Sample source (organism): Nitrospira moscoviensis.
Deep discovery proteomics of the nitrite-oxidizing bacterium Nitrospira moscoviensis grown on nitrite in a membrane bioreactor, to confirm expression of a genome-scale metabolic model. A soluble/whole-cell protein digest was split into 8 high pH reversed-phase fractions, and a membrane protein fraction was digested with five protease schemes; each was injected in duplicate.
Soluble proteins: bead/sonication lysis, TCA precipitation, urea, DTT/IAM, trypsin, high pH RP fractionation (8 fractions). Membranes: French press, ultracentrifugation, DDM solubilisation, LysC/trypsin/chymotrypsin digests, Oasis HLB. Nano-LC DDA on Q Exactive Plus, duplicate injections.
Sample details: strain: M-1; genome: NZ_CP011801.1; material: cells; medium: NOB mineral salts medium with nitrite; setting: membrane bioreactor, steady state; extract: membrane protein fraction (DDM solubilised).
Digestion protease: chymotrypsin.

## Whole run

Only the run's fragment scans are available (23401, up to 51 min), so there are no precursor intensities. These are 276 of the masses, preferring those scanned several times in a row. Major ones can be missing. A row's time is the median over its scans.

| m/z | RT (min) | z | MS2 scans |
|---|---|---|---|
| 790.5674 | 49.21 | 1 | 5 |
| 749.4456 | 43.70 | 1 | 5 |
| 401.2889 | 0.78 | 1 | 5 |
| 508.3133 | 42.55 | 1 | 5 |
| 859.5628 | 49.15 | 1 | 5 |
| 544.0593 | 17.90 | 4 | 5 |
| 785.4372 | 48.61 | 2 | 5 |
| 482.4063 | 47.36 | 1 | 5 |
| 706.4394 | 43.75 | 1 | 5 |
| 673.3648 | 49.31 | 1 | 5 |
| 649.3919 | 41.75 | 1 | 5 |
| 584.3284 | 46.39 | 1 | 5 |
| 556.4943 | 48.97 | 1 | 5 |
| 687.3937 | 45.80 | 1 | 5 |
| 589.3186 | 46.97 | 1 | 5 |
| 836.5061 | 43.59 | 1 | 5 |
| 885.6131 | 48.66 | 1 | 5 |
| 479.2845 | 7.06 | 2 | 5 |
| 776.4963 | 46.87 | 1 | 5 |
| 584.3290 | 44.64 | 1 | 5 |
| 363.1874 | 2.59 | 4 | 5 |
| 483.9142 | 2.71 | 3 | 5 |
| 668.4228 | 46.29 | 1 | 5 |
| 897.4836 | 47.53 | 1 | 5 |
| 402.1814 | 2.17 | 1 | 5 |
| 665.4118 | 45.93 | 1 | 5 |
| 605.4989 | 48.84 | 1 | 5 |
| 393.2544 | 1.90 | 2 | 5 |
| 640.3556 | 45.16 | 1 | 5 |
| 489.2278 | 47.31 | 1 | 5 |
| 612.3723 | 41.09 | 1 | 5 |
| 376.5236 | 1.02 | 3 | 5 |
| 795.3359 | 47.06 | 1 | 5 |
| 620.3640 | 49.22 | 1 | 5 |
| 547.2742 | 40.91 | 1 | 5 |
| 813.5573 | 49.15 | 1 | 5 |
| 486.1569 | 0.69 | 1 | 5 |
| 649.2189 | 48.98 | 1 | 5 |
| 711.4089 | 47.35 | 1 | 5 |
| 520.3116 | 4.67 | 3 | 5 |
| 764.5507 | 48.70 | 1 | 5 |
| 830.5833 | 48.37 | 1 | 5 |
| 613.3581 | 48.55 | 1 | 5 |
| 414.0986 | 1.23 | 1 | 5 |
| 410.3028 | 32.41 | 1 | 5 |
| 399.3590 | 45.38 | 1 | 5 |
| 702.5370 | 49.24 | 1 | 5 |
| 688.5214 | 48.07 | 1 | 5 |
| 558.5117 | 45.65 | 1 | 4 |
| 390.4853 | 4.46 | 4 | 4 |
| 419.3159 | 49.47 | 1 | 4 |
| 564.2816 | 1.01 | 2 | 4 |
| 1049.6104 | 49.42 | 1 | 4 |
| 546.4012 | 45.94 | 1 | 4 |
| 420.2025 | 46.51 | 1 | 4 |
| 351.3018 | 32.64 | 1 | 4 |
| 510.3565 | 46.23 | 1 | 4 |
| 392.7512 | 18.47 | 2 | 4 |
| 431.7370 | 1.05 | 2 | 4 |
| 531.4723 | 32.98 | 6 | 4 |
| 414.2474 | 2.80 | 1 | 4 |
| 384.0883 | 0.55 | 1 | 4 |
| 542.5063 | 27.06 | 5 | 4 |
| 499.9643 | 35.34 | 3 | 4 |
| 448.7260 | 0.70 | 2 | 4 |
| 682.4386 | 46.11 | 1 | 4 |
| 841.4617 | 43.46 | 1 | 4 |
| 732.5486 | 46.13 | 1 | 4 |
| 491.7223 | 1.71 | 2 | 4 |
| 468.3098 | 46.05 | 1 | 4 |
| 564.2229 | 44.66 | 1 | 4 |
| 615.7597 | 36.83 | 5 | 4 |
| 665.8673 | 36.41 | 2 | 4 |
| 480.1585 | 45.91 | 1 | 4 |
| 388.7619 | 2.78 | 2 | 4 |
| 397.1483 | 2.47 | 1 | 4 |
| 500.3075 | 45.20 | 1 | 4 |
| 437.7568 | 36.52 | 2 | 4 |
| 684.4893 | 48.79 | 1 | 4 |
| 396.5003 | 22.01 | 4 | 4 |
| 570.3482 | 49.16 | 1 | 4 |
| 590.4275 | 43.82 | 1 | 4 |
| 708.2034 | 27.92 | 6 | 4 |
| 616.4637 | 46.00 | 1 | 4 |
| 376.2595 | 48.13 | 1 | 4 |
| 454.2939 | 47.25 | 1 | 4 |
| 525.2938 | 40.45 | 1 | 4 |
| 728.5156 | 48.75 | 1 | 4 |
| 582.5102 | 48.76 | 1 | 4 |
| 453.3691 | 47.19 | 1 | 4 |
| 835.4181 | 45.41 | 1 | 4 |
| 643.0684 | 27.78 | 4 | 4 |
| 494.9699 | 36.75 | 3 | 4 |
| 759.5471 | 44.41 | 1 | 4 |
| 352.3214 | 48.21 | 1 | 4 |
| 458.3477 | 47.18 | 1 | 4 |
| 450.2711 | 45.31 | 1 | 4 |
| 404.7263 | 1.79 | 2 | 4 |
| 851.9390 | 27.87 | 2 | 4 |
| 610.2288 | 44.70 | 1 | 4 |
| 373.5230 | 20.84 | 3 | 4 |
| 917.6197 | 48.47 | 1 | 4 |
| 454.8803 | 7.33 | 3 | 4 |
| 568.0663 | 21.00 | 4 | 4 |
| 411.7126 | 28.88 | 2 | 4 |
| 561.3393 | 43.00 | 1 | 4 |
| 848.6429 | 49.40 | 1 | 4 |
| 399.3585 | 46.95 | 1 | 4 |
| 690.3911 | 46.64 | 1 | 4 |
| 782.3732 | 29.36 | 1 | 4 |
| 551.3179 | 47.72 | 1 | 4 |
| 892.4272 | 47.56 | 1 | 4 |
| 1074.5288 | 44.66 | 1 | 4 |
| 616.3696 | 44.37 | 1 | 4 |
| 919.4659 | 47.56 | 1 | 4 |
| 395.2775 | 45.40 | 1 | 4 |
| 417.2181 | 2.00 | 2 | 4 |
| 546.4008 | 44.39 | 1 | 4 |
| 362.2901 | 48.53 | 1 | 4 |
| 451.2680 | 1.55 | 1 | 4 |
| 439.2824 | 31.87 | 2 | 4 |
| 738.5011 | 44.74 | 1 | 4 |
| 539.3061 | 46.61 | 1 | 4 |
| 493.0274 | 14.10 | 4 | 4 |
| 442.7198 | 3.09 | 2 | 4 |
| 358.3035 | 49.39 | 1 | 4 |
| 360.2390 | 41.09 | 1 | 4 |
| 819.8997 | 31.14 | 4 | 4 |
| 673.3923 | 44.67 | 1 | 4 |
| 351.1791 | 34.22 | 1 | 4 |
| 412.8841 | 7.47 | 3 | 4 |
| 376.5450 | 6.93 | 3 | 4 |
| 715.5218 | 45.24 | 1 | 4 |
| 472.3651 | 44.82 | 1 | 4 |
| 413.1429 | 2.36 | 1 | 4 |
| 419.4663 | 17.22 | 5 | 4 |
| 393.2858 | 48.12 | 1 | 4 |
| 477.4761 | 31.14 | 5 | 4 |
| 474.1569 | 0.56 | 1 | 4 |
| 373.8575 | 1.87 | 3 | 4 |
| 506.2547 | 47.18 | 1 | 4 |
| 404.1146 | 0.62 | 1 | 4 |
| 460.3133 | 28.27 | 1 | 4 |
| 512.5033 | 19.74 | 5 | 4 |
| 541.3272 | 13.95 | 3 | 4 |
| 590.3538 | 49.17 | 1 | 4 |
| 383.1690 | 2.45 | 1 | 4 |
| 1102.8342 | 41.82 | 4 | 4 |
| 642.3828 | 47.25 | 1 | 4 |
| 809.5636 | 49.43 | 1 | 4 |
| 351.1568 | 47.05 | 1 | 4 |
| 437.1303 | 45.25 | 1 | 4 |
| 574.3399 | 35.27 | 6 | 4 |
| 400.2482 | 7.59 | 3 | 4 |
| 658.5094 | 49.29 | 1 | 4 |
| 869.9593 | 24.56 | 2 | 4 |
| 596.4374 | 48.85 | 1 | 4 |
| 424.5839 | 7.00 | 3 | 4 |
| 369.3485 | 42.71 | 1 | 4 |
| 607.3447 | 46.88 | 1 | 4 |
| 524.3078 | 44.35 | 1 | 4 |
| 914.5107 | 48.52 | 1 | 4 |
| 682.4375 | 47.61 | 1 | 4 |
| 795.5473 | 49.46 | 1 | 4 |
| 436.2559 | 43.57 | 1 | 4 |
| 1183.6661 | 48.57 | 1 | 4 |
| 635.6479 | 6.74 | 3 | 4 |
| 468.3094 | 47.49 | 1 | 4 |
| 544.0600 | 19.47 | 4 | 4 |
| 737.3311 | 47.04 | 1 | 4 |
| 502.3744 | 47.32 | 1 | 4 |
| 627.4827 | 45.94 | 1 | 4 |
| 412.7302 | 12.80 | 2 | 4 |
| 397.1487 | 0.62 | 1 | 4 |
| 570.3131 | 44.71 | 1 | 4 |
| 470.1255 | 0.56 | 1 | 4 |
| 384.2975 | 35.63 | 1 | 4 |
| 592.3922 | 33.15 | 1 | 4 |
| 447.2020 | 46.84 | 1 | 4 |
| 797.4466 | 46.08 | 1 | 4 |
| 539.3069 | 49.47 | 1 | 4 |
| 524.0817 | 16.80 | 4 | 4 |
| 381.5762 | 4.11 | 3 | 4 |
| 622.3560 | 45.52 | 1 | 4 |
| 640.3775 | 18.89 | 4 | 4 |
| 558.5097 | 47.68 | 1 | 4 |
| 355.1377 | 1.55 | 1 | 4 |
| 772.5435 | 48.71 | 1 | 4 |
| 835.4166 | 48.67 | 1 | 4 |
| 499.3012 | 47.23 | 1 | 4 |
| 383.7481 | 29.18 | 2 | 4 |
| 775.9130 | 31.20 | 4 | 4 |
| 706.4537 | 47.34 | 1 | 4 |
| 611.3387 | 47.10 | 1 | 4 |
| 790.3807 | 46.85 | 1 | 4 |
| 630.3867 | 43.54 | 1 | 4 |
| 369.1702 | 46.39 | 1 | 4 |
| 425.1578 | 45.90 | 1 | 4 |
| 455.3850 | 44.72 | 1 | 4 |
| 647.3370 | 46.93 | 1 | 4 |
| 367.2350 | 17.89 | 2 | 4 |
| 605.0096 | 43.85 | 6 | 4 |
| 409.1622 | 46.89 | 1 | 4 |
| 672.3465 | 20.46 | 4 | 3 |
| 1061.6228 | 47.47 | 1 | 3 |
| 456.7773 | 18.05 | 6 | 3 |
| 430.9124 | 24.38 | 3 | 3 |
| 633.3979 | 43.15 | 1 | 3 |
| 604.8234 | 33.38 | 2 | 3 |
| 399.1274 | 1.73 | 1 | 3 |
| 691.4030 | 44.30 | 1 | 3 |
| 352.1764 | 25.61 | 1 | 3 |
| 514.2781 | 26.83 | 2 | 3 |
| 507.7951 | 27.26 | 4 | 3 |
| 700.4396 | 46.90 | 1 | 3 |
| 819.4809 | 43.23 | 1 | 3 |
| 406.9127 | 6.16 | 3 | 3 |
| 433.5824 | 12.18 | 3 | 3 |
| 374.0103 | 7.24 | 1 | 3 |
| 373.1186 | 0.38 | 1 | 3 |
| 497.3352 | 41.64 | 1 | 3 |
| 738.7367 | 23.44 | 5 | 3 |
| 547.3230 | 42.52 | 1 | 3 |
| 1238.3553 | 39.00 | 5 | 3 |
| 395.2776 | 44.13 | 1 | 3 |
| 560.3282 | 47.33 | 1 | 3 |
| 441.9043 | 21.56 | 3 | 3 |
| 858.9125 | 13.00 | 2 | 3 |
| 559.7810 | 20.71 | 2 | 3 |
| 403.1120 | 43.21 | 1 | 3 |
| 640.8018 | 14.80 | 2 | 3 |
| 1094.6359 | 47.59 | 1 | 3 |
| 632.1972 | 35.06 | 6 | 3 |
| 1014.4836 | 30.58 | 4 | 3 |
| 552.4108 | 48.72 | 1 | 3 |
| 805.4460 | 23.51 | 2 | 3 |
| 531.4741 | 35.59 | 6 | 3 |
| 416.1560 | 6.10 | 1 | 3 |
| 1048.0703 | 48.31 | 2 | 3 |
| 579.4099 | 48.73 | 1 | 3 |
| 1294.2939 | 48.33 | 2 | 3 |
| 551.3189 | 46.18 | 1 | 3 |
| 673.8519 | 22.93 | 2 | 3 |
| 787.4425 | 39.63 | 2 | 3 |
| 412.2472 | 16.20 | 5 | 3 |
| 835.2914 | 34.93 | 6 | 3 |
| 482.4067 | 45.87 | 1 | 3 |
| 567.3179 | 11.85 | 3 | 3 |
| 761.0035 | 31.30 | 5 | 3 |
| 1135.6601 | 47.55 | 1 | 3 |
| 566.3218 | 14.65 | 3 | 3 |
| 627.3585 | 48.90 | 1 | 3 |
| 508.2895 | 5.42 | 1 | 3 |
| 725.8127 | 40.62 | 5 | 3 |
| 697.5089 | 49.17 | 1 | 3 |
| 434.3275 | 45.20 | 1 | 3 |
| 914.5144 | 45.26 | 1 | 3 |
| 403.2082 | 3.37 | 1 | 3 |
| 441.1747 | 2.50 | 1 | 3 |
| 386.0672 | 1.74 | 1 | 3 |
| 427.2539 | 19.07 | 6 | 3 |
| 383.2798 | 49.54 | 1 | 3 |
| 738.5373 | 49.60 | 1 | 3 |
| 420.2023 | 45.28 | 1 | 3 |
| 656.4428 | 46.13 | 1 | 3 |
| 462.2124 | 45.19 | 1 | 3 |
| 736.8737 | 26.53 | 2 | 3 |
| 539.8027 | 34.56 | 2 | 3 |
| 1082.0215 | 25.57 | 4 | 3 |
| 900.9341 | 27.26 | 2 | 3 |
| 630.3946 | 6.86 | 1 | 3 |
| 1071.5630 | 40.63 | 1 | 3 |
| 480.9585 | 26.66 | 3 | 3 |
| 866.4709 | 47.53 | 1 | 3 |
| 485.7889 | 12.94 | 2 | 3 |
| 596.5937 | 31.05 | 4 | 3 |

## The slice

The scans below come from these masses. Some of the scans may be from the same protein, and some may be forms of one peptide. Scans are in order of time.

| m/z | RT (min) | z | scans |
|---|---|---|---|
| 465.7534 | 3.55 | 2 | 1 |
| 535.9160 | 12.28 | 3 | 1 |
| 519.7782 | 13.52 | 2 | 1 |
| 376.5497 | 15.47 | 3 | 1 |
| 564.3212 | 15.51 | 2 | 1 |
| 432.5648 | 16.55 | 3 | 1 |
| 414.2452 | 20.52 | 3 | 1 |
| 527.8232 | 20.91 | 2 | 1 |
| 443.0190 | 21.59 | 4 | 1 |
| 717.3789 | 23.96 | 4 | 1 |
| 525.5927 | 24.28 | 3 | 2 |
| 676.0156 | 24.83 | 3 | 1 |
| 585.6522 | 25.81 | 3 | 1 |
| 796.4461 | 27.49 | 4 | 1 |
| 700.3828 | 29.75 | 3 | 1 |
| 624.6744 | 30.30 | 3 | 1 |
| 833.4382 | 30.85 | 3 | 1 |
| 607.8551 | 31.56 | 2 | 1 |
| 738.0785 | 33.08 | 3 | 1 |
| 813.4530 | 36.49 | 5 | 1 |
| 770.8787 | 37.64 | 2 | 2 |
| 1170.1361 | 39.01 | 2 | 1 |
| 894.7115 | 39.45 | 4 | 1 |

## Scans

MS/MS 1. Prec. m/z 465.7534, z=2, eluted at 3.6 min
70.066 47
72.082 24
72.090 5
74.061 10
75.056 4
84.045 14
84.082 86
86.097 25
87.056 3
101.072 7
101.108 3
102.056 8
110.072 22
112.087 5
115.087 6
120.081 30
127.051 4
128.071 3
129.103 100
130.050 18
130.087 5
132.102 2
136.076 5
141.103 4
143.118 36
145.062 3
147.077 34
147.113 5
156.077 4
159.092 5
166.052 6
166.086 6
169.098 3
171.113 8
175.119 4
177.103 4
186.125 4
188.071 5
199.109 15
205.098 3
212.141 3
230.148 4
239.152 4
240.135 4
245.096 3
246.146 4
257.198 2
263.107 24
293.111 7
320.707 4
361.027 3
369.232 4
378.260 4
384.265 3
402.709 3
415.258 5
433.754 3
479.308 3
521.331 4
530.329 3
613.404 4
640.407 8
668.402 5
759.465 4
Identified fragments:
mz,ion
166.052,y(1) +M[+15.9949]
263.107,y(2) +P
384.265,b(3) +VRK
521.331,b(4) +H
668.402,b(5) +F
102.056,y(1)-CH4SO
199.109,y(2)-CH4SO
245.096,y(2)-H2O
239.152,b(2)-NH3
640.407,a(5)
433.754,prec-CH4SO^2
70.066,imm(P)
72.082,imm(V)
84.082,imm(K-NH3)
101.108,imm(K)
110.072,imm(H)
112.087,imm(R-NH3)
120.081,imm(F)
Sequence: VRKHFPM[+15.9949]
Estimated confidence: 40%
Source protein: S-adenosylmethionine synthase (metK, A0A0K2G880), if the peptide is right

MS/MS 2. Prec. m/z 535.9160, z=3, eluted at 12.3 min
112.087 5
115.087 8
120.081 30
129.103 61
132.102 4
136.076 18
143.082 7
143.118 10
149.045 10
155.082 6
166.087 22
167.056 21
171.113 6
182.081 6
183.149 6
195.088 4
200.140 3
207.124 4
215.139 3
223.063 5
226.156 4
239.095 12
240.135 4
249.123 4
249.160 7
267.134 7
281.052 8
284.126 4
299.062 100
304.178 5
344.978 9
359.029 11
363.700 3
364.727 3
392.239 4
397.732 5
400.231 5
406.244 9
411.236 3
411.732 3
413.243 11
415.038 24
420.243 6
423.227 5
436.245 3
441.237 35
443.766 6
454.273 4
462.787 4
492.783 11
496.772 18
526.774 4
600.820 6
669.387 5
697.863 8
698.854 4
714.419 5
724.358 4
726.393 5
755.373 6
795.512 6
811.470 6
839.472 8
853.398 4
Identified fragments:
mz,ion
166.087,y(1) +F
267.134,y(2) +T
304.178,b(2) +RF
441.237,b(3) +H
724.358,b(6) +PGE
853.398,b(7) +E
249.123,y(2)-H2O
423.227,b(3)-H2O
413.243,a(3)
112.087,imm(R-NH3)
120.081,imm(F)
Sequence: RFHPGEEKNDETF
Estimated confidence: 99%
Source protein: Phosphoglycerate kinase (pgk, A0A0K2G913)

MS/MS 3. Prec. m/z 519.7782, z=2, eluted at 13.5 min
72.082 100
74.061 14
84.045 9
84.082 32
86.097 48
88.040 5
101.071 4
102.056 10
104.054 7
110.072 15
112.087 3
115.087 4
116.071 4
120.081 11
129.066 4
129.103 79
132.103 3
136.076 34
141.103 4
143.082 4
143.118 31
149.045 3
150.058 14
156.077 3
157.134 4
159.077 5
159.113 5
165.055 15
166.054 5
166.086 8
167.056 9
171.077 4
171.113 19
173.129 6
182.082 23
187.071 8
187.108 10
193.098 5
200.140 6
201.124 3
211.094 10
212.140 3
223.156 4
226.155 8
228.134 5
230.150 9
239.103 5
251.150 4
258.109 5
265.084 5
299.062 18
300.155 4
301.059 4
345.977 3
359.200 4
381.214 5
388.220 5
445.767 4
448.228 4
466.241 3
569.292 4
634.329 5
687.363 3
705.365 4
Identified fragments:
mz,ion
182.082,y(1) +Y
381.214,y(3) +KA
569.292,y(5) +ST
171.113,b(2) +VA
228.134,b(3) +G
143.118,a(2)
200.140,a(3)
258.109,AGE internal
300.155,GEI internal
388.220,STKA internal
72.082,imm(V)
74.061,imm(T)
84.045,imm(E-H2O)
84.082,imm(K-NH3)
86.097,imm(L/I)
102.056,imm(E)
136.076,imm(Y)
Sequence: VAGEISTKAY
Estimated confidence: 98%
Source protein: S-adenosylmethionine synthase (metK, A0A0K2G880)

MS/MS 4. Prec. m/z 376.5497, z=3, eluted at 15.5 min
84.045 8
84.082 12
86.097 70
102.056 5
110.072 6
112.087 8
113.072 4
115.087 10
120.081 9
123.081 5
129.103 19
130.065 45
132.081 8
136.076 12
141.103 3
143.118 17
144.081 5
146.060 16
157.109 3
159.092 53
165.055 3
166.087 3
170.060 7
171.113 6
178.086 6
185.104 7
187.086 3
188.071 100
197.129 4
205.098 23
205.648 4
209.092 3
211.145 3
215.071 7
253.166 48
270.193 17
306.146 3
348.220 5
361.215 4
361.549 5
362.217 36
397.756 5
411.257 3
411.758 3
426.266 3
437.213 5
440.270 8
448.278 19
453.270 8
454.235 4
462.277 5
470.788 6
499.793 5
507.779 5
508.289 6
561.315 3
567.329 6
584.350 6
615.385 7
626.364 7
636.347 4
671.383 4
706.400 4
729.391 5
Identified fragments:
mz,ion
205.098,y(1) +W
306.146,y(2) +T
561.315,y(4) +RV
507.779,y(8)^2
270.193,b(2) +IR
567.329,b(5) +PAE
362.217,b(6)^2 +R
462.277,b(8)^2 +VT
187.086,y(1)-H2O
253.166,b(2)-NH3
706.400,b(6)-NH3
453.270,b(8)-H2O^2
84.045,imm(E-H2O)
86.097,imm(L/I)
102.056,imm(E)
112.087,imm(R-NH3)
159.092,imm(W)
Sequence: IRPAERVTW
Estimated confidence: 99%
Source protein: Putative Nitrite oxidoreductase, beta subunit (NITMOv2_4533, A0A0K2GJX9)

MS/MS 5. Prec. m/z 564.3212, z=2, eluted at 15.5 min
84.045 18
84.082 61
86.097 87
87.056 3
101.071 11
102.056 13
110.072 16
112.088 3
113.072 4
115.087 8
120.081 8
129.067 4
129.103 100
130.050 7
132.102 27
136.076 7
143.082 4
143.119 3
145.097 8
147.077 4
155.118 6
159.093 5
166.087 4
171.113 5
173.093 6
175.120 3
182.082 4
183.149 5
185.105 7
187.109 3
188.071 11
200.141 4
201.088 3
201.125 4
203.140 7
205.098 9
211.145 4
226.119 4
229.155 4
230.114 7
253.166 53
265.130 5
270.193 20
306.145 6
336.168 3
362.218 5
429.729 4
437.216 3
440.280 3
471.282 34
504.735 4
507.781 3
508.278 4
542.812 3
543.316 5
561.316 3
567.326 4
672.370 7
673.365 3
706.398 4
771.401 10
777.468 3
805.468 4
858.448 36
The same neutral mass as scan 4, in a different charge state and at about the same time. The peaks in common include scan 4's b(2), b(5), b(6)^2, y(1), y(2), y(4) and y(8)^2.
Identified fragments:
mz,ion
205.098,y(1) +W
306.145,y(2) +T
561.316,y(4) +RV
858.448,y(7) +PAE
429.729,y(7)^2
507.781,y(8)^2 +R
270.193,b(2) +IR
567.326,b(5) +PAE
362.218,b(6)^2 +R
253.166,b(2)-NH3
706.398,b(6)-NH3
805.468,b(7)-NH3
84.045,imm(E-H2O)
86.097,imm(L/I)
102.056,imm(E)
112.088,imm(R-NH3)
159.093,imm(W)
Sequence: IRPAERVTW
Estimated confidence: 99%
Source protein: Putative Nitrite oxidoreductase, beta subunit (NITMOv2_4533, A0A0K2GJX9)

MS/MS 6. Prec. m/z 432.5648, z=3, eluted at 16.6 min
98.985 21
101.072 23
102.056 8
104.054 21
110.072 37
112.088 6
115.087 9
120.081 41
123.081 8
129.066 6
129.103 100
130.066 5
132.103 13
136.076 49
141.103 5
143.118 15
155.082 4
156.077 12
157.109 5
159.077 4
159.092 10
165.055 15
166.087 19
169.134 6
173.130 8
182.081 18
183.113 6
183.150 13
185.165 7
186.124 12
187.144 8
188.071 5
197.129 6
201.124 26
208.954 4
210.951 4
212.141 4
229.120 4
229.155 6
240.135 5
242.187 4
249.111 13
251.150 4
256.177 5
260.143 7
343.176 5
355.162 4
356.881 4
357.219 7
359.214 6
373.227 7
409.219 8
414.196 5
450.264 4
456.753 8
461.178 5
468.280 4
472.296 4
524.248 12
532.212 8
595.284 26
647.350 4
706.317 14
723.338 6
Identified fragments:
mz,ion
166.087,y(1) +F
409.219,y(3) +RS
524.248,y(4) +D
595.284,y(5) +A
723.338,y(6) +Q
260.143,b(2) +MK
373.227,b(3) +I
472.296,b(4) +V
706.317,y(6)-NH3
343.176,ADR internal
101.072,imm(Q)
104.054,imm(M)
112.088,imm(R-NH3)
120.081,imm(F)
Sequence: MKIVTQADRSF
Estimated confidence: 99%
Source protein: Histidinol dehydrogenase (hisD, A0A0K2G8J1)

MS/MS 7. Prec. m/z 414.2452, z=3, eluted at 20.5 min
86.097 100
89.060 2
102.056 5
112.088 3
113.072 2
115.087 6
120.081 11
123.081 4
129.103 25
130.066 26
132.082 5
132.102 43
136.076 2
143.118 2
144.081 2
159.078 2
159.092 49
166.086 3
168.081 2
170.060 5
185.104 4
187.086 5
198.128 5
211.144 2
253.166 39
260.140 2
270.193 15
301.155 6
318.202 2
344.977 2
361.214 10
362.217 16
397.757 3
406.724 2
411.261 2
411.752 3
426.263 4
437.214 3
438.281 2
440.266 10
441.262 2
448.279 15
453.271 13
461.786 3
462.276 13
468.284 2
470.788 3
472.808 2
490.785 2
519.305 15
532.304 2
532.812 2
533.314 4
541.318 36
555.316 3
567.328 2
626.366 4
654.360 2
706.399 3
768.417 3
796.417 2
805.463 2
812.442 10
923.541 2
Compared with scan 5, the neutral mass is about 113.09 Da heavier. Shared peaks include scan 5's b(2), b(5) and b(6)^2.
Identified fragments:
mz,ion
132.102,y(1) +L
270.193,b(2) +IR
438.281,b(4) +PA
567.328,b(5) +E
362.217,b(6)^2 +R
411.752,b(7)^2 +V
923.541,b(8) +T
462.276,b(8)^2
555.316,b(9)^2 +W
253.166,b(2)-NH3
706.399,b(6)-NH3
805.463,b(7)-NH3
453.271,b(8)-H2O^2
654.360,PAERVT internal
86.097,imm(L/I)
102.056,imm(E)
112.088,imm(R-NH3)
159.092,imm(W)
Sequence: IRPAERVTWL
Estimated confidence: 98%
Source protein: Putative Nitrite oxidoreductase, beta subunit (NITMOv2_4533, A0A0K2GJX9)

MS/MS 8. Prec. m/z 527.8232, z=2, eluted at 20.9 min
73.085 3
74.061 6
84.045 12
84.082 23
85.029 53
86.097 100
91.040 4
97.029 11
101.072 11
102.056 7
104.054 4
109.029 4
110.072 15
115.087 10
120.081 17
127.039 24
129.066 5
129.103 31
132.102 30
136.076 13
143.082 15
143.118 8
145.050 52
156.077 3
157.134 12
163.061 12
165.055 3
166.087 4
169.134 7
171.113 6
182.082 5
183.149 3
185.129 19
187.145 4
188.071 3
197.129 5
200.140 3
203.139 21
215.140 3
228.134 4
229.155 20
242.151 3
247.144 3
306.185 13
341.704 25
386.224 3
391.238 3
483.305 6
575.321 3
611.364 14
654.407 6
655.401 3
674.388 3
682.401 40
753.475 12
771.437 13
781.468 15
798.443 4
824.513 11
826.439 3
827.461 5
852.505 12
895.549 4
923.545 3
Identified fragments:
mz,ion
132.102,y(1) +L
203.139,y(2) +A
483.305,b(5)
611.364,b(6) +Q
306.185,b(6)^2
682.401,b(7) +A
341.704,b(7)^2
781.468,b(8) +V
391.238,b(8)^2
852.505,b(9) +A
923.545,b(10) +A
185.129,y(2)-H2O
654.407,a(7)
753.475,a(8)
824.513,a(9)
895.549,a(10)
228.134,LGG internal
242.151,AVA internal
84.045,imm(Q-NH3)
86.097,imm(L/I)
101.072,imm(Q)
Sequence: RLGGVQAVAAL
Estimated confidence: 99%
Source protein: Histidinol dehydrogenase (hisD, A0A0K2G8J1)

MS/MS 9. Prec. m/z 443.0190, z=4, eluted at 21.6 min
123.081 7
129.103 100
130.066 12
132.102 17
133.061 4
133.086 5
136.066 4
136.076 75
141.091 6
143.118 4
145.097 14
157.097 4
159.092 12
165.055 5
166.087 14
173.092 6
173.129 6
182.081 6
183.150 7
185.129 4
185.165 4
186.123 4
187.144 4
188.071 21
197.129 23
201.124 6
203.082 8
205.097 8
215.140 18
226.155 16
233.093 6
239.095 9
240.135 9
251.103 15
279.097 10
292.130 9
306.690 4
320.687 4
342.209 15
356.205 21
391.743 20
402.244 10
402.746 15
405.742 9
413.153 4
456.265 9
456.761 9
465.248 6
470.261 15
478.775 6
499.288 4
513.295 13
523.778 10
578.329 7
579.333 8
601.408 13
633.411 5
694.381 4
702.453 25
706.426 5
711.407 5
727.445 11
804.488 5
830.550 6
Identified fragments:
mz,ion
132.102,y(1) +L
601.408,y(5)
702.453,y(6) +T
830.550,y(7) +K
320.687,b(7)^2
711.407,b(8) +A
356.205,b(8)^2
405.742,b(9)^2 +V
470.261,b(10)^2 +E
694.381,b(8)-NH3
Sequence: RGRAAGAAVEKTVRTIL
Estimated confidence: 90%
Source protein: Histidinol dehydrogenase (hisD, A0A0K2G8J1)

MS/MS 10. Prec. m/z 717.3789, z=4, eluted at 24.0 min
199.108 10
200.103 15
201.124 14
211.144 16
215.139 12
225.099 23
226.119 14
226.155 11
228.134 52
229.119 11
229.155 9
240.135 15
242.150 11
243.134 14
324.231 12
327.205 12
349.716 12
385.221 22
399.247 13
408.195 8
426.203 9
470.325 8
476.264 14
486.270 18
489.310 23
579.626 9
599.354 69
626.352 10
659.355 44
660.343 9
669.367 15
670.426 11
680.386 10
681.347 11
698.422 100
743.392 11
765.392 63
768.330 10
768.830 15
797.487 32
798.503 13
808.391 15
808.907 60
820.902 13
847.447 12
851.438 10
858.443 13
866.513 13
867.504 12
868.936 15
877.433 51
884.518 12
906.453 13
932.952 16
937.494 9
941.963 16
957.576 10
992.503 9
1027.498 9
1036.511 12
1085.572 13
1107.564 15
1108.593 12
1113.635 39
Identified fragments:
mz,ion
476.264,y(4)
847.447,y(7) +EIE
659.355,y(11)^2
765.392,y(13)^2 +PD
808.907,y(14)^2 +S
877.433,y(15)^2 +H
385.221,b(3) +RID
486.270,b(4) +T
599.354,b(5) +I
698.422,b(6) +V
349.716,b(6)^2
797.487,b(7) +V
399.247,b(7)^2
884.518,b(8) +S
1113.635,b(10) +TQ
669.367,b(12)^2 +HS
868.936,y(15)-NH3^2
932.952,y(16)-NH3^2
866.513,b(8)-H2O
867.504,b(8)-NH3
670.426,a(6)
201.124,VT internal
215.139,TI internal
225.099,HS internal
229.119,ID internal
243.134,EI internal
Sequence: RIDTIVVSTQHSPDVTNREIERGIM
Estimated confidence: 99%
Source protein: S-adenosylmethionine synthase (metK, A0A0K2G880)

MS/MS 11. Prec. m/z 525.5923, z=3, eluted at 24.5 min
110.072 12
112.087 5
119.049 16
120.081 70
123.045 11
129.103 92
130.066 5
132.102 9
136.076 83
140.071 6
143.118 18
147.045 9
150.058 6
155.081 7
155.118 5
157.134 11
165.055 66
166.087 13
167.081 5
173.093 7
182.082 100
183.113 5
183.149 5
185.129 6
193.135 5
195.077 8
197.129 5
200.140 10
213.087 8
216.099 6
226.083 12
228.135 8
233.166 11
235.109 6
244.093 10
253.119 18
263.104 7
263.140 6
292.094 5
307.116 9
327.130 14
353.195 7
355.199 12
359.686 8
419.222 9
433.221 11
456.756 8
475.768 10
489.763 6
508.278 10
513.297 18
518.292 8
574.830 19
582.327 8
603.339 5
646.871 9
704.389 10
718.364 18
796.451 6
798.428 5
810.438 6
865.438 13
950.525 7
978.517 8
Identified fragments: -
Sequence: no confident match

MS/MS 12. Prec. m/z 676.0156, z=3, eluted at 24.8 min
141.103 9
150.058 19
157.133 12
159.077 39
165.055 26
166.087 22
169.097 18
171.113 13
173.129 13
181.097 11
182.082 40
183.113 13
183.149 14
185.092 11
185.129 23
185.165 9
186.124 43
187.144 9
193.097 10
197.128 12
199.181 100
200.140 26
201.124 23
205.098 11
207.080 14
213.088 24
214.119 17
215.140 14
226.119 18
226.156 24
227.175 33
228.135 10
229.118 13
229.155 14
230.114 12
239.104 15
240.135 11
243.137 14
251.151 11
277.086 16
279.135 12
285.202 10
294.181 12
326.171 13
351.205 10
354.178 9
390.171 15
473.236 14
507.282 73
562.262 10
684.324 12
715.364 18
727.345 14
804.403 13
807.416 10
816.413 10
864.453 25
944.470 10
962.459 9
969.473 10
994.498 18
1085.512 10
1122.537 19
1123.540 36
Identified fragments:
mz,ion
166.087,y(1) +F
294.181,y(2) +K
351.205,y(3) +G
727.345,y(7)
969.473,y(9) +NK
159.077,b(2) +SA
230.114,b(3) +A
473.236,b(5) +KD
715.364,b(7) +LE
816.413,b(8) +T
944.470,b(9) +Q
Sequence: SAAKDLETQINKGGDFGKF
Estimated confidence: 90%
Source protein: peptidylprolyl isomerase (NITMOv2_4628, A0A0K2GJH1)

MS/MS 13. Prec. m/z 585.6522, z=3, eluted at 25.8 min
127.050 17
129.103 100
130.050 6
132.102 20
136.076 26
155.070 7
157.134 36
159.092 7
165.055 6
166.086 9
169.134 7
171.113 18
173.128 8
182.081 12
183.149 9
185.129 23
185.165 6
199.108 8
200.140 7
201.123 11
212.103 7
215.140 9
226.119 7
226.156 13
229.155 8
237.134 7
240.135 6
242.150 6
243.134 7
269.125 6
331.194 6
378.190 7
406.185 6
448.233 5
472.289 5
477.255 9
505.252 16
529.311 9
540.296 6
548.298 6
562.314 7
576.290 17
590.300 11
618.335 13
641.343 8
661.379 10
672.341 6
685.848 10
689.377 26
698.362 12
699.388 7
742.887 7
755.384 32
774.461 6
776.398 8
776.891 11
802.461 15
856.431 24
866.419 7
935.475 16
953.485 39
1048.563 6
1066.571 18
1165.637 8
Identified fragments:
mz,ion
166.086,y(1) +F
540.296,y(4) +ARF
641.343,y(5) +T
698.362,y(6) +G
755.384,y(7) +G
378.190,y(7)^2
856.431,y(8) +T
953.485,y(9) +P
1066.571,y(10) +L
1165.637,y(11) +V
185.129,b(2) +IA
242.150,b(3) +G
590.300,b(6) +PNH
689.377,b(7) +V
802.461,b(8) +L
935.475,y(9)-H2O
1048.563,y(10)-H2O
672.341,b(7)-NH3
157.134,a(2)
562.314,a(6)
661.379,a(7)
774.461,a(8)
226.119,AGP internal
269.125,GPN internal
406.185,GPNH internal
448.233,PNHV internal
Sequence: IAGPNHVLPTGGTARFF
Estimated confidence: 99%
Source protein: Histidinol dehydrogenase (hisD, A0A0K2G8J1)

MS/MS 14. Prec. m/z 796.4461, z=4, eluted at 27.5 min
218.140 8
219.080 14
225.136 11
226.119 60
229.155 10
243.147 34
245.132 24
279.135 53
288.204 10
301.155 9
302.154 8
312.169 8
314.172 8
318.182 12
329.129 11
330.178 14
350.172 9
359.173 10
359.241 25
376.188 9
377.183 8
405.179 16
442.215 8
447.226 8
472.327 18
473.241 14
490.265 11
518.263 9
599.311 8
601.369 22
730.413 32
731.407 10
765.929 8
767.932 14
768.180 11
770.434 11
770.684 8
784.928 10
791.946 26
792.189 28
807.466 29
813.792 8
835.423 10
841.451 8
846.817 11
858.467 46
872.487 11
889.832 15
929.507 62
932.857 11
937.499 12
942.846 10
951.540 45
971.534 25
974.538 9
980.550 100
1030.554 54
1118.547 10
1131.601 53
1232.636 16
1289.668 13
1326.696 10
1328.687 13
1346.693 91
Identified fragments:
mz,ion
318.182,y(2) +WL
971.534,y(8)
807.466,y(13)^2
813.792,y(20)^3
846.817,y(21)^3 +V
889.832,y(22)^3 +E
951.540,y(24)^3 +GK
980.550,y(25)^3 +S
243.147,b(2) +NK
330.178,b(3) +S
784.928,b(14)^2
225.136,b(2)-H2O
226.119,b(2)-NH3
312.169,b(3)-H2O
791.946,prec-NH3^4
Sequence: NKSGKEVARIQVEEPIYIRPAERVTWL as its M+1 isotope
Estimated confidence: 90%
Source protein: Putative Nitrite oxidoreductase, beta subunit (NITMOv2_4533, A0A0K2GJX9)

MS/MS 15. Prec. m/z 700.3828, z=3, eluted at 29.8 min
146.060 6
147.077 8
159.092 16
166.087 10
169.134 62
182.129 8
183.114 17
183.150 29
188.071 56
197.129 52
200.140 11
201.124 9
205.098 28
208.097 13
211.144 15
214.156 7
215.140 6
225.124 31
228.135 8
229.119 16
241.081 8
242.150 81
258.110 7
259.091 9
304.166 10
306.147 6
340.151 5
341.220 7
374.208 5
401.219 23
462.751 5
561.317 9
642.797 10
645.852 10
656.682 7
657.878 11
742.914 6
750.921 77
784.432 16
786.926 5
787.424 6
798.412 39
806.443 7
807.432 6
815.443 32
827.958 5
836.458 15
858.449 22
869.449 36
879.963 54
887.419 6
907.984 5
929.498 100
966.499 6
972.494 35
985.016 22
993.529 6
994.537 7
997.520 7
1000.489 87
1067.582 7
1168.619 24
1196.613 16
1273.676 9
Compared with scan 5, the neutral mass is about 971.50 Da heavier. Shared peaks include scan 5's y(1), y(2), y(4) and y(7). Moved by the same mass, divided by the ion's charge: that scan's y(8)^2 to 993.529 (y(16)^2 here).
Identified fragments:
mz,ion
205.098,y(1) +W
306.147,y(2) +T
561.317,y(4) +RV
858.449,y(7) +PAE
645.852,y(10)^2 +YIR
750.921,y(12)^2 +PI
815.443,y(13)^2 +E
879.963,y(14)^2 +E
929.498,y(15)^2 +V
993.529,y(16)^2 +Q
242.150,b(2) +IQ
341.220,b(3) +V
997.520,y(8)-NH3
1273.676,y(10)-NH3
806.443,y(13)-H2O^2
985.016,y(16)-NH3^2
225.124,b(2)-NH3
1067.582,b(9)-H2O
214.156,a(2)
183.114,VT-H2O internal
183.150,PI-CO internal
200.140,QV-CO internal
201.124,VT internal
211.144,PI internal
228.135,QV internal
229.119,VE internal
241.081,EE-H2O internal
259.091,EE internal
374.208,PIY internal
159.092,imm(W)
Sequence: IQVEEPIYIRPAERVTW
Estimated confidence: 99%
Source protein: Putative Nitrite oxidoreductase, beta subunit (NITMOv2_4533, A0A0K2GJX9)

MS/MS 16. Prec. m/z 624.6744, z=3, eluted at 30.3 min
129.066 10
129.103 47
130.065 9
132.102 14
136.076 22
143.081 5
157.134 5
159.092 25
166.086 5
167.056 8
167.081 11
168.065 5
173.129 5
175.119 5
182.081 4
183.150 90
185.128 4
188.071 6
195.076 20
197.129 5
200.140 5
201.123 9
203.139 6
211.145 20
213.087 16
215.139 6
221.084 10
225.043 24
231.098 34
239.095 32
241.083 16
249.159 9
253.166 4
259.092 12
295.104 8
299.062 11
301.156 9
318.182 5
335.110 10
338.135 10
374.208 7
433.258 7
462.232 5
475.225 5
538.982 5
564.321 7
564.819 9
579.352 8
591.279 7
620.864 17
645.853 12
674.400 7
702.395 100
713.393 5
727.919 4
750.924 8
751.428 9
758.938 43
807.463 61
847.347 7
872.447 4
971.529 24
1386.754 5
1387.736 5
Identified fragments:
mz,ion
132.102,y(1) +L
318.182,y(2) +W
674.400,y(5) +RVT
971.529,y(8) +PAE
564.321,y(9)^2 +R
620.864,y(10)^2 +I
702.395,y(11)^2 +Y
758.938,y(12)^2 +I
807.463,y(13)^2 +P
259.092,b(2) +EE
1386.754,y(11)-NH3
241.083,b(2)-H2O
338.135,b(3)-H2O
231.098,a(2)
173.129,VT-CO internal
183.150,PI-CO internal
201.123,VT internal
211.145,PI internal
374.208,PIY internal
433.258,YIR internal
136.076,imm(Y)
159.092,imm(W)
564.819,y(9)^2 iso1
Sequence: EEPIYIRPAERVTWL
Estimated confidence: 99%
Source protein: Putative Nitrite oxidoreductase, beta subunit (NITMOv2_4533, A0A0K2GJX9)

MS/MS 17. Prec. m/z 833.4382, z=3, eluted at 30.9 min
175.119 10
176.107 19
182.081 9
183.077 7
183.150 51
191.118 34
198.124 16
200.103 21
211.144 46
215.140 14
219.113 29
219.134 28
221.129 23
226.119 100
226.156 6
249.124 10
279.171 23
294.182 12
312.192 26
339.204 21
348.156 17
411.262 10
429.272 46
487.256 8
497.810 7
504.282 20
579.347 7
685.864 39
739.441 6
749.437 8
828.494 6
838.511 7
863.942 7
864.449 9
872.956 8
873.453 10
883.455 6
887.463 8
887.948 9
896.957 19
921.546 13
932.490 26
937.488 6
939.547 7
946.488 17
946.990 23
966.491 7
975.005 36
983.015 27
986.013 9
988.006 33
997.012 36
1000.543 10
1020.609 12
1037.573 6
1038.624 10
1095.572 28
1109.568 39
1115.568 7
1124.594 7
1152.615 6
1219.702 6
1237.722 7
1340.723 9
Identified fragments:
mz,ion
279.171,y(2) +LF
504.282,y(4) +PQ
1124.594,y(20)^2
249.124,b(2) +FT
685.864,b(12)^2
896.957,b(16)^2
946.488,b(17)^2 +V
997.012,b(18)^2 +T
1109.568,b(20)^2 +PQ
487.256,y(4)-NH3
975.005,y(17)-H2O^2
887.948,b(16)-H2O^2
937.488,b(17)-H2O^2
988.006,b(18)-H2O^2
221.129,a(2)
339.204,PQL internal
946.990,b(17)^2 iso1
Sequence: FTPAIQGVRREDYATSVTPQLF as its M+2 isotope
Estimated confidence: 90%
Source protein: Porin (NITMOv2_3414, A0A0K2GFS7)

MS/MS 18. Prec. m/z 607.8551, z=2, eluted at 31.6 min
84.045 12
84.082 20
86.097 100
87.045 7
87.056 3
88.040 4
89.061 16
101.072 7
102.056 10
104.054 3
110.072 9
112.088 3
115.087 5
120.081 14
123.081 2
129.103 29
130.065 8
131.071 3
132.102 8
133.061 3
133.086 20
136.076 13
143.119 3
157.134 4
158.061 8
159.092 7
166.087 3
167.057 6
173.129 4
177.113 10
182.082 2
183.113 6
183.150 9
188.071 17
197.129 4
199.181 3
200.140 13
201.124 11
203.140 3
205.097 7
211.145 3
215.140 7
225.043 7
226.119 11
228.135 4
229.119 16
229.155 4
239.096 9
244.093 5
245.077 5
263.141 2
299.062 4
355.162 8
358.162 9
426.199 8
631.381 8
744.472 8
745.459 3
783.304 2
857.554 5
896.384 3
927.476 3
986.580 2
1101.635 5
Identified fragments:
mz,ion
132.102,y(1) +L
631.381,y(5)
744.472,y(6) +I
857.554,y(7) +L
986.580,y(8) +E
1101.635,y(9) +D
229.119,b(2) +LD
358.162,b(3) +E
201.124,a(2)
84.045,imm(E-H2O)
86.097,imm(L/I)
88.040,imm(D)
102.056,imm(E)
112.088,imm(R-NH3)
Sequence: LDELITRELL
Estimated confidence: 98%
Source protein: peptidylprolyl isomerase (NITMOv2_4628, A0A0K2GJH1)

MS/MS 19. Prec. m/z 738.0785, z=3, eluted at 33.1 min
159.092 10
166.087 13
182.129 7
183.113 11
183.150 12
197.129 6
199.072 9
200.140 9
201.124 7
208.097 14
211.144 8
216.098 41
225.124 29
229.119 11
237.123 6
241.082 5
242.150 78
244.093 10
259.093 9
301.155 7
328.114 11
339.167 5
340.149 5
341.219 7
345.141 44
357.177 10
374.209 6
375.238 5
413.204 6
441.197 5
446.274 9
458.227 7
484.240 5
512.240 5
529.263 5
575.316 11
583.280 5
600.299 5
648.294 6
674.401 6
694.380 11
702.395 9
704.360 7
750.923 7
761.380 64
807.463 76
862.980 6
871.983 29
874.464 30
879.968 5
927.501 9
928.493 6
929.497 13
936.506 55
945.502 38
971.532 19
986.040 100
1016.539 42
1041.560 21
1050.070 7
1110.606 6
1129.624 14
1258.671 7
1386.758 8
Compared with scan 15, this peptide measures about 113.09 Da heavier. Shared peaks include scan 15's b(2) and b(3). Shifted by that mass, divided by the ion's charge: that scan's y(4) to 674.401 (y(5) here), y(7) to 971.532 (y(8) here), y(10)^2 to 702.395 (y(11)^2 here), y(12)^2 to 807.463 (y(13)^2 here), y(13)^2 to 871.983 (y(14)^2 here).
Identified fragments:
mz,ion
674.401,y(5)
971.532,y(8) +PAE
702.395,y(11)^2 +YIR
807.463,y(13)^2 +PI
871.983,y(14)^2 +E
936.506,y(15)^2 +E
986.040,y(16)^2 +V
1050.070,y(17)^2 +Q
242.150,b(2) +IQ
341.219,b(3) +V
1110.606,y(9)-NH3
1386.758,y(11)-NH3
862.980,y(14)-H2O^2
927.501,y(15)-H2O^2
1041.560,y(17)-NH3^2
225.124,b(2)-NH3
183.113,VT-H2O internal
183.150,PI-CO internal
201.124,VT internal
211.144,PI internal
229.119,VE internal
241.082,EE-H2O internal
259.093,EE internal
339.167,QVE-H2O internal
357.177,QVE internal
374.209,PIY internal
159.092,imm(W)
Sequence: IQVEEPIYIRPAERVTWL
Estimated confidence: 99%
Source protein: Putative Nitrite oxidoreductase, beta subunit (NITMOv2_4533, A0A0K2GJX9)

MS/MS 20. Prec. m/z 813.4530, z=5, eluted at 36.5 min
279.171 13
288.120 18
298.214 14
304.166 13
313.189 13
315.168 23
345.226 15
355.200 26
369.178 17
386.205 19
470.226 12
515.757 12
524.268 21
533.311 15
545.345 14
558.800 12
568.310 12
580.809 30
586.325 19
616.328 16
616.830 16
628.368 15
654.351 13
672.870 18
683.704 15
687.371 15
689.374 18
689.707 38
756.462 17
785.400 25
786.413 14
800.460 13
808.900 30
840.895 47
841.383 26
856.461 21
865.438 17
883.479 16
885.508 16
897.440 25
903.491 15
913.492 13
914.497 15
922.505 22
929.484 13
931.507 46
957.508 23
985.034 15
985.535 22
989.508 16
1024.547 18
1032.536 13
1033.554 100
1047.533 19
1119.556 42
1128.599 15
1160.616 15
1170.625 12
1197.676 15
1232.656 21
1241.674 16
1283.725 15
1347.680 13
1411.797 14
Identified fragments: -
Sequence: no peptide assigned

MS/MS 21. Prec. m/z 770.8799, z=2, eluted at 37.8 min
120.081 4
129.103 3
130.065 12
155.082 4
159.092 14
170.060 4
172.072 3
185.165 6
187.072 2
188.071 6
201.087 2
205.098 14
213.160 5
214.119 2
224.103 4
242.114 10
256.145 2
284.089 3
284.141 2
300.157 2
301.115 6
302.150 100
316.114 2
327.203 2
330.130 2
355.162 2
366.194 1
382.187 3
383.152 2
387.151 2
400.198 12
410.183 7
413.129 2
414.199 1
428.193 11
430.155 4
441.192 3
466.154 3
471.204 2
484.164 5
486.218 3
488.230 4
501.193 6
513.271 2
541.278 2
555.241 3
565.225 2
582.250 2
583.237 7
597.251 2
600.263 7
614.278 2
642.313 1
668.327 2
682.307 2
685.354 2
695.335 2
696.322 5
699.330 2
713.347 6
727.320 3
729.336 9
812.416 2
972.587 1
Identified fragments: -
Sequence: unknown

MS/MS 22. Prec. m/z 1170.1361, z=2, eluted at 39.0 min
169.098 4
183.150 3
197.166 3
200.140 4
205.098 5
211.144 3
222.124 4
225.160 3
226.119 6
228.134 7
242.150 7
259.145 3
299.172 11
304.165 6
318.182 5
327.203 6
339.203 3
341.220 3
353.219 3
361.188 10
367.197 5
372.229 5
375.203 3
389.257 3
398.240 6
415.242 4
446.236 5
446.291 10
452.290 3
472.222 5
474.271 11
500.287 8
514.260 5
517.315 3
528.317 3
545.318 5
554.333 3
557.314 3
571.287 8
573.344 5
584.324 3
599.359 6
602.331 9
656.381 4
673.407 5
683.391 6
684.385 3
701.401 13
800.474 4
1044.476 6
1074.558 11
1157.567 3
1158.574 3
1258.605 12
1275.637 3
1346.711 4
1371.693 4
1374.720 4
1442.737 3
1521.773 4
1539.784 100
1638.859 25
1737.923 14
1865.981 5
Identified fragments:
mz,ion
1044.476,y(9)
1157.567,y(10) +I
1258.605,y(11) +T
1371.693,y(12) +I
1442.737,y(13) +A
1539.784,y(14) +P
1638.859,y(15) +V
1737.923,y(16) +V
1865.981,y(17) +Q
304.165,b(3) +GVF
361.188,b(4) +G
474.271,b(5) +L
602.331,b(6) +Q
701.401,b(7) +V
800.474,b(8) +V
1521.773,y(14)-H2O
584.324,b(6)-H2O
683.391,b(7)-H2O
673.407,a(7)
169.098,PA internal
200.140,QV-CO internal
205.098,FG internal
228.134,QV internal
242.150,LQ internal
299.172,GLQ internal
318.182,FGL internal
327.203,QVV internal
341.220,LQV internal
398.240,GLQV internal
1158.574,y(10) iso1
Sequence: GVFGLQVVPAITISGRYDSNVF
Estimated confidence: 90%
Source protein: Porin (NITMOv2_3414, A0A0K2GFS7)

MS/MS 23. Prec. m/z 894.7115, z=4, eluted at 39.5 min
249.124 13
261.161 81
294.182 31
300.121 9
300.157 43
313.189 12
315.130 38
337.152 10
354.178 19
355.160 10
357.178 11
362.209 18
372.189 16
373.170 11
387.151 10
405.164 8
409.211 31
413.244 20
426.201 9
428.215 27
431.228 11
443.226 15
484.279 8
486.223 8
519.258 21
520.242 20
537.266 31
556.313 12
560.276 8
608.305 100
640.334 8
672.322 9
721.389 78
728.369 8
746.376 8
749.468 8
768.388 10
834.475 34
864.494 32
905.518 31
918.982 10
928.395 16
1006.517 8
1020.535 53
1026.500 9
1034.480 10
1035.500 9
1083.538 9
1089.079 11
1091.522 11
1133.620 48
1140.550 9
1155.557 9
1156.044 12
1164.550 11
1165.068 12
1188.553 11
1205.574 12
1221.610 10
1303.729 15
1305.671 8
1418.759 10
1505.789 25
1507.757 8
Identified fragments:
mz,ion
294.182,y(2) +KF
409.211,y(3) +D
537.266,y(4) +Q
608.305,y(5) +A
721.389,y(6) +I
834.475,y(7) +I
905.518,y(8) +A
1020.535,y(9) +D
1133.620,y(10) +L
1303.729,y(12) +GI
1418.759,y(13) +D
1505.789,y(14) +S
261.161,b(2) +LF
362.209,b(3) +T
1188.553,b(11)
1164.550,b(22)^2
519.258,y(4)-H2O
520.242,y(4)-NH3
431.228,b(4)-H2O
560.276,b(5)-H2O
746.376,b(7)-H2O
1026.500,b(19)-NH3^2
1155.557,b(22)-H2O^2
1156.044,b(22)-NH3^2
249.124,FT internal
300.157,IAD internal
313.189,IAQ internal
315.130,ADQ internal
357.178,DQI internal
372.189,QDK internal
373.170,ISDG internal
405.164,TSES internal
428.215,IADQ internal
443.226,AQDK internal
640.334,PDKIAD internal
Sequence: LFTSESVTEGHPDKIADQISDGILDAIIAQDKF as its M+2 isotope
Estimated confidence: 98%
Source protein: S-adenosylmethionine synthase (metK, A0A0K2G880)

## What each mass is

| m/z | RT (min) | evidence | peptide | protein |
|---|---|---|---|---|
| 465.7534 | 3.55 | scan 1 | VRKHFPM[+15.9949] (only a guess) | metK, if the peptide is right |
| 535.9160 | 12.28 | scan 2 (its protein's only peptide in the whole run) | RFHPGEEKNDETF | pgk (rests on one peptide) |
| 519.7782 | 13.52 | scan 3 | VAGEISTKAY | metK |
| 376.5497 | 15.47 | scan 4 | IRPAERVTW | Putative Nitrite oxidoreductase, beta subunit (A0A0K2GJX9) |
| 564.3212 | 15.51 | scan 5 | IRPAERVTW | Putative Nitrite oxidoreductase, beta subunit (A0A0K2GJX9) |
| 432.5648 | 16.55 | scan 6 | MKIVTQADRSF | hisD |
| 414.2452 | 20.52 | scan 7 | IRPAERVTWL | Putative Nitrite oxidoreductase, beta subunit (A0A0K2GJX9) |
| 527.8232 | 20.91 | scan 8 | RLGGVQAVAAL | hisD |
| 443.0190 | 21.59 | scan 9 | RGRAAGAAVEKTVRTIL | hisD |
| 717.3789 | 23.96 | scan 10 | RIDTIVVSTQHSPDVTNREIERGIM | metK |
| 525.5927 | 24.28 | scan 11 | unknown | - |
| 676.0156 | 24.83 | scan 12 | SAAKDLETQINKGGDFGKF | peptidylprolyl isomerase (A0A0K2GJH1) |
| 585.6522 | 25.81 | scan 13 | IAGPNHVLPTGGTARFF | hisD |
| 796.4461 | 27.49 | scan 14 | NKSGKEVARIQVEEPIYIRPAERVTWL as its M+1 isotope | Putative Nitrite oxidoreductase, beta subunit (A0A0K2GJX9) |
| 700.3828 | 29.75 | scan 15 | IQVEEPIYIRPAERVTW | Putative Nitrite oxidoreductase, beta subunit (A0A0K2GJX9) |
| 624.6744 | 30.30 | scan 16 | EEPIYIRPAERVTWL | Putative Nitrite oxidoreductase, beta subunit (A0A0K2GJX9) |
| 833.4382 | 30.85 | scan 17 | FTPAIQGVRREDYATSVTPQLF as its M+2 isotope | Porin (A0A0K2GFS7) |
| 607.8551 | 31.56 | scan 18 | LDELITRELL | peptidylprolyl isomerase (A0A0K2GJH1) |
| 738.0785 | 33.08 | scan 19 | IQVEEPIYIRPAERVTWL | Putative Nitrite oxidoreductase, beta subunit (A0A0K2GJX9) |
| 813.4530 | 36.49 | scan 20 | unknown | - |
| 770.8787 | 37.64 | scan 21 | unknown | - |
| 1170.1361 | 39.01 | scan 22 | GVFGLQVVPAITISGRYDSNVF | Porin (A0A0K2GFS7) |
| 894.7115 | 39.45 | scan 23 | LFTSESVTEGHPDKIADQISDGILDAIIAQDKF as its M+2 isotope | metK |

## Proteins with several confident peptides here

- Scans 3, 10 and 23: 3 peptides of S-adenosylmethionine synthase (metK, A0A0K2G880). These scans cover residues 6-38, 54-63 and 176-200 of its 382 residues. Scan 1 may belong here too.
- Scans 4, 5, 7, 14, 15, 16 and 19: 6 peptides of Putative Nitrite oxidoreductase, beta subunit (NITMOv2_4533, A0A0K2GJX9). These scans cover residues 403-429 of its 429 residues.
- Scans 6, 8, 9 and 13: 4 peptides of Histidinol dehydrogenase (hisD, A0A0K2G8J1). These scans cover residues 1-11, 21-37, 184-194 and 361-377 of its 427 residues.
- Scans 12 and 18: 2 peptides of peptidylprolyl isomerase (NITMOv2_4628, A0A0K2GJH1). These scans cover residues 74-83 and 158-176 of its 292 residues.
- Scans 17 and 22: 2 peptides of Porin (NITMOv2_3414, A0A0K2GFS7). These scans cover residues 88-131 of its 491 residues.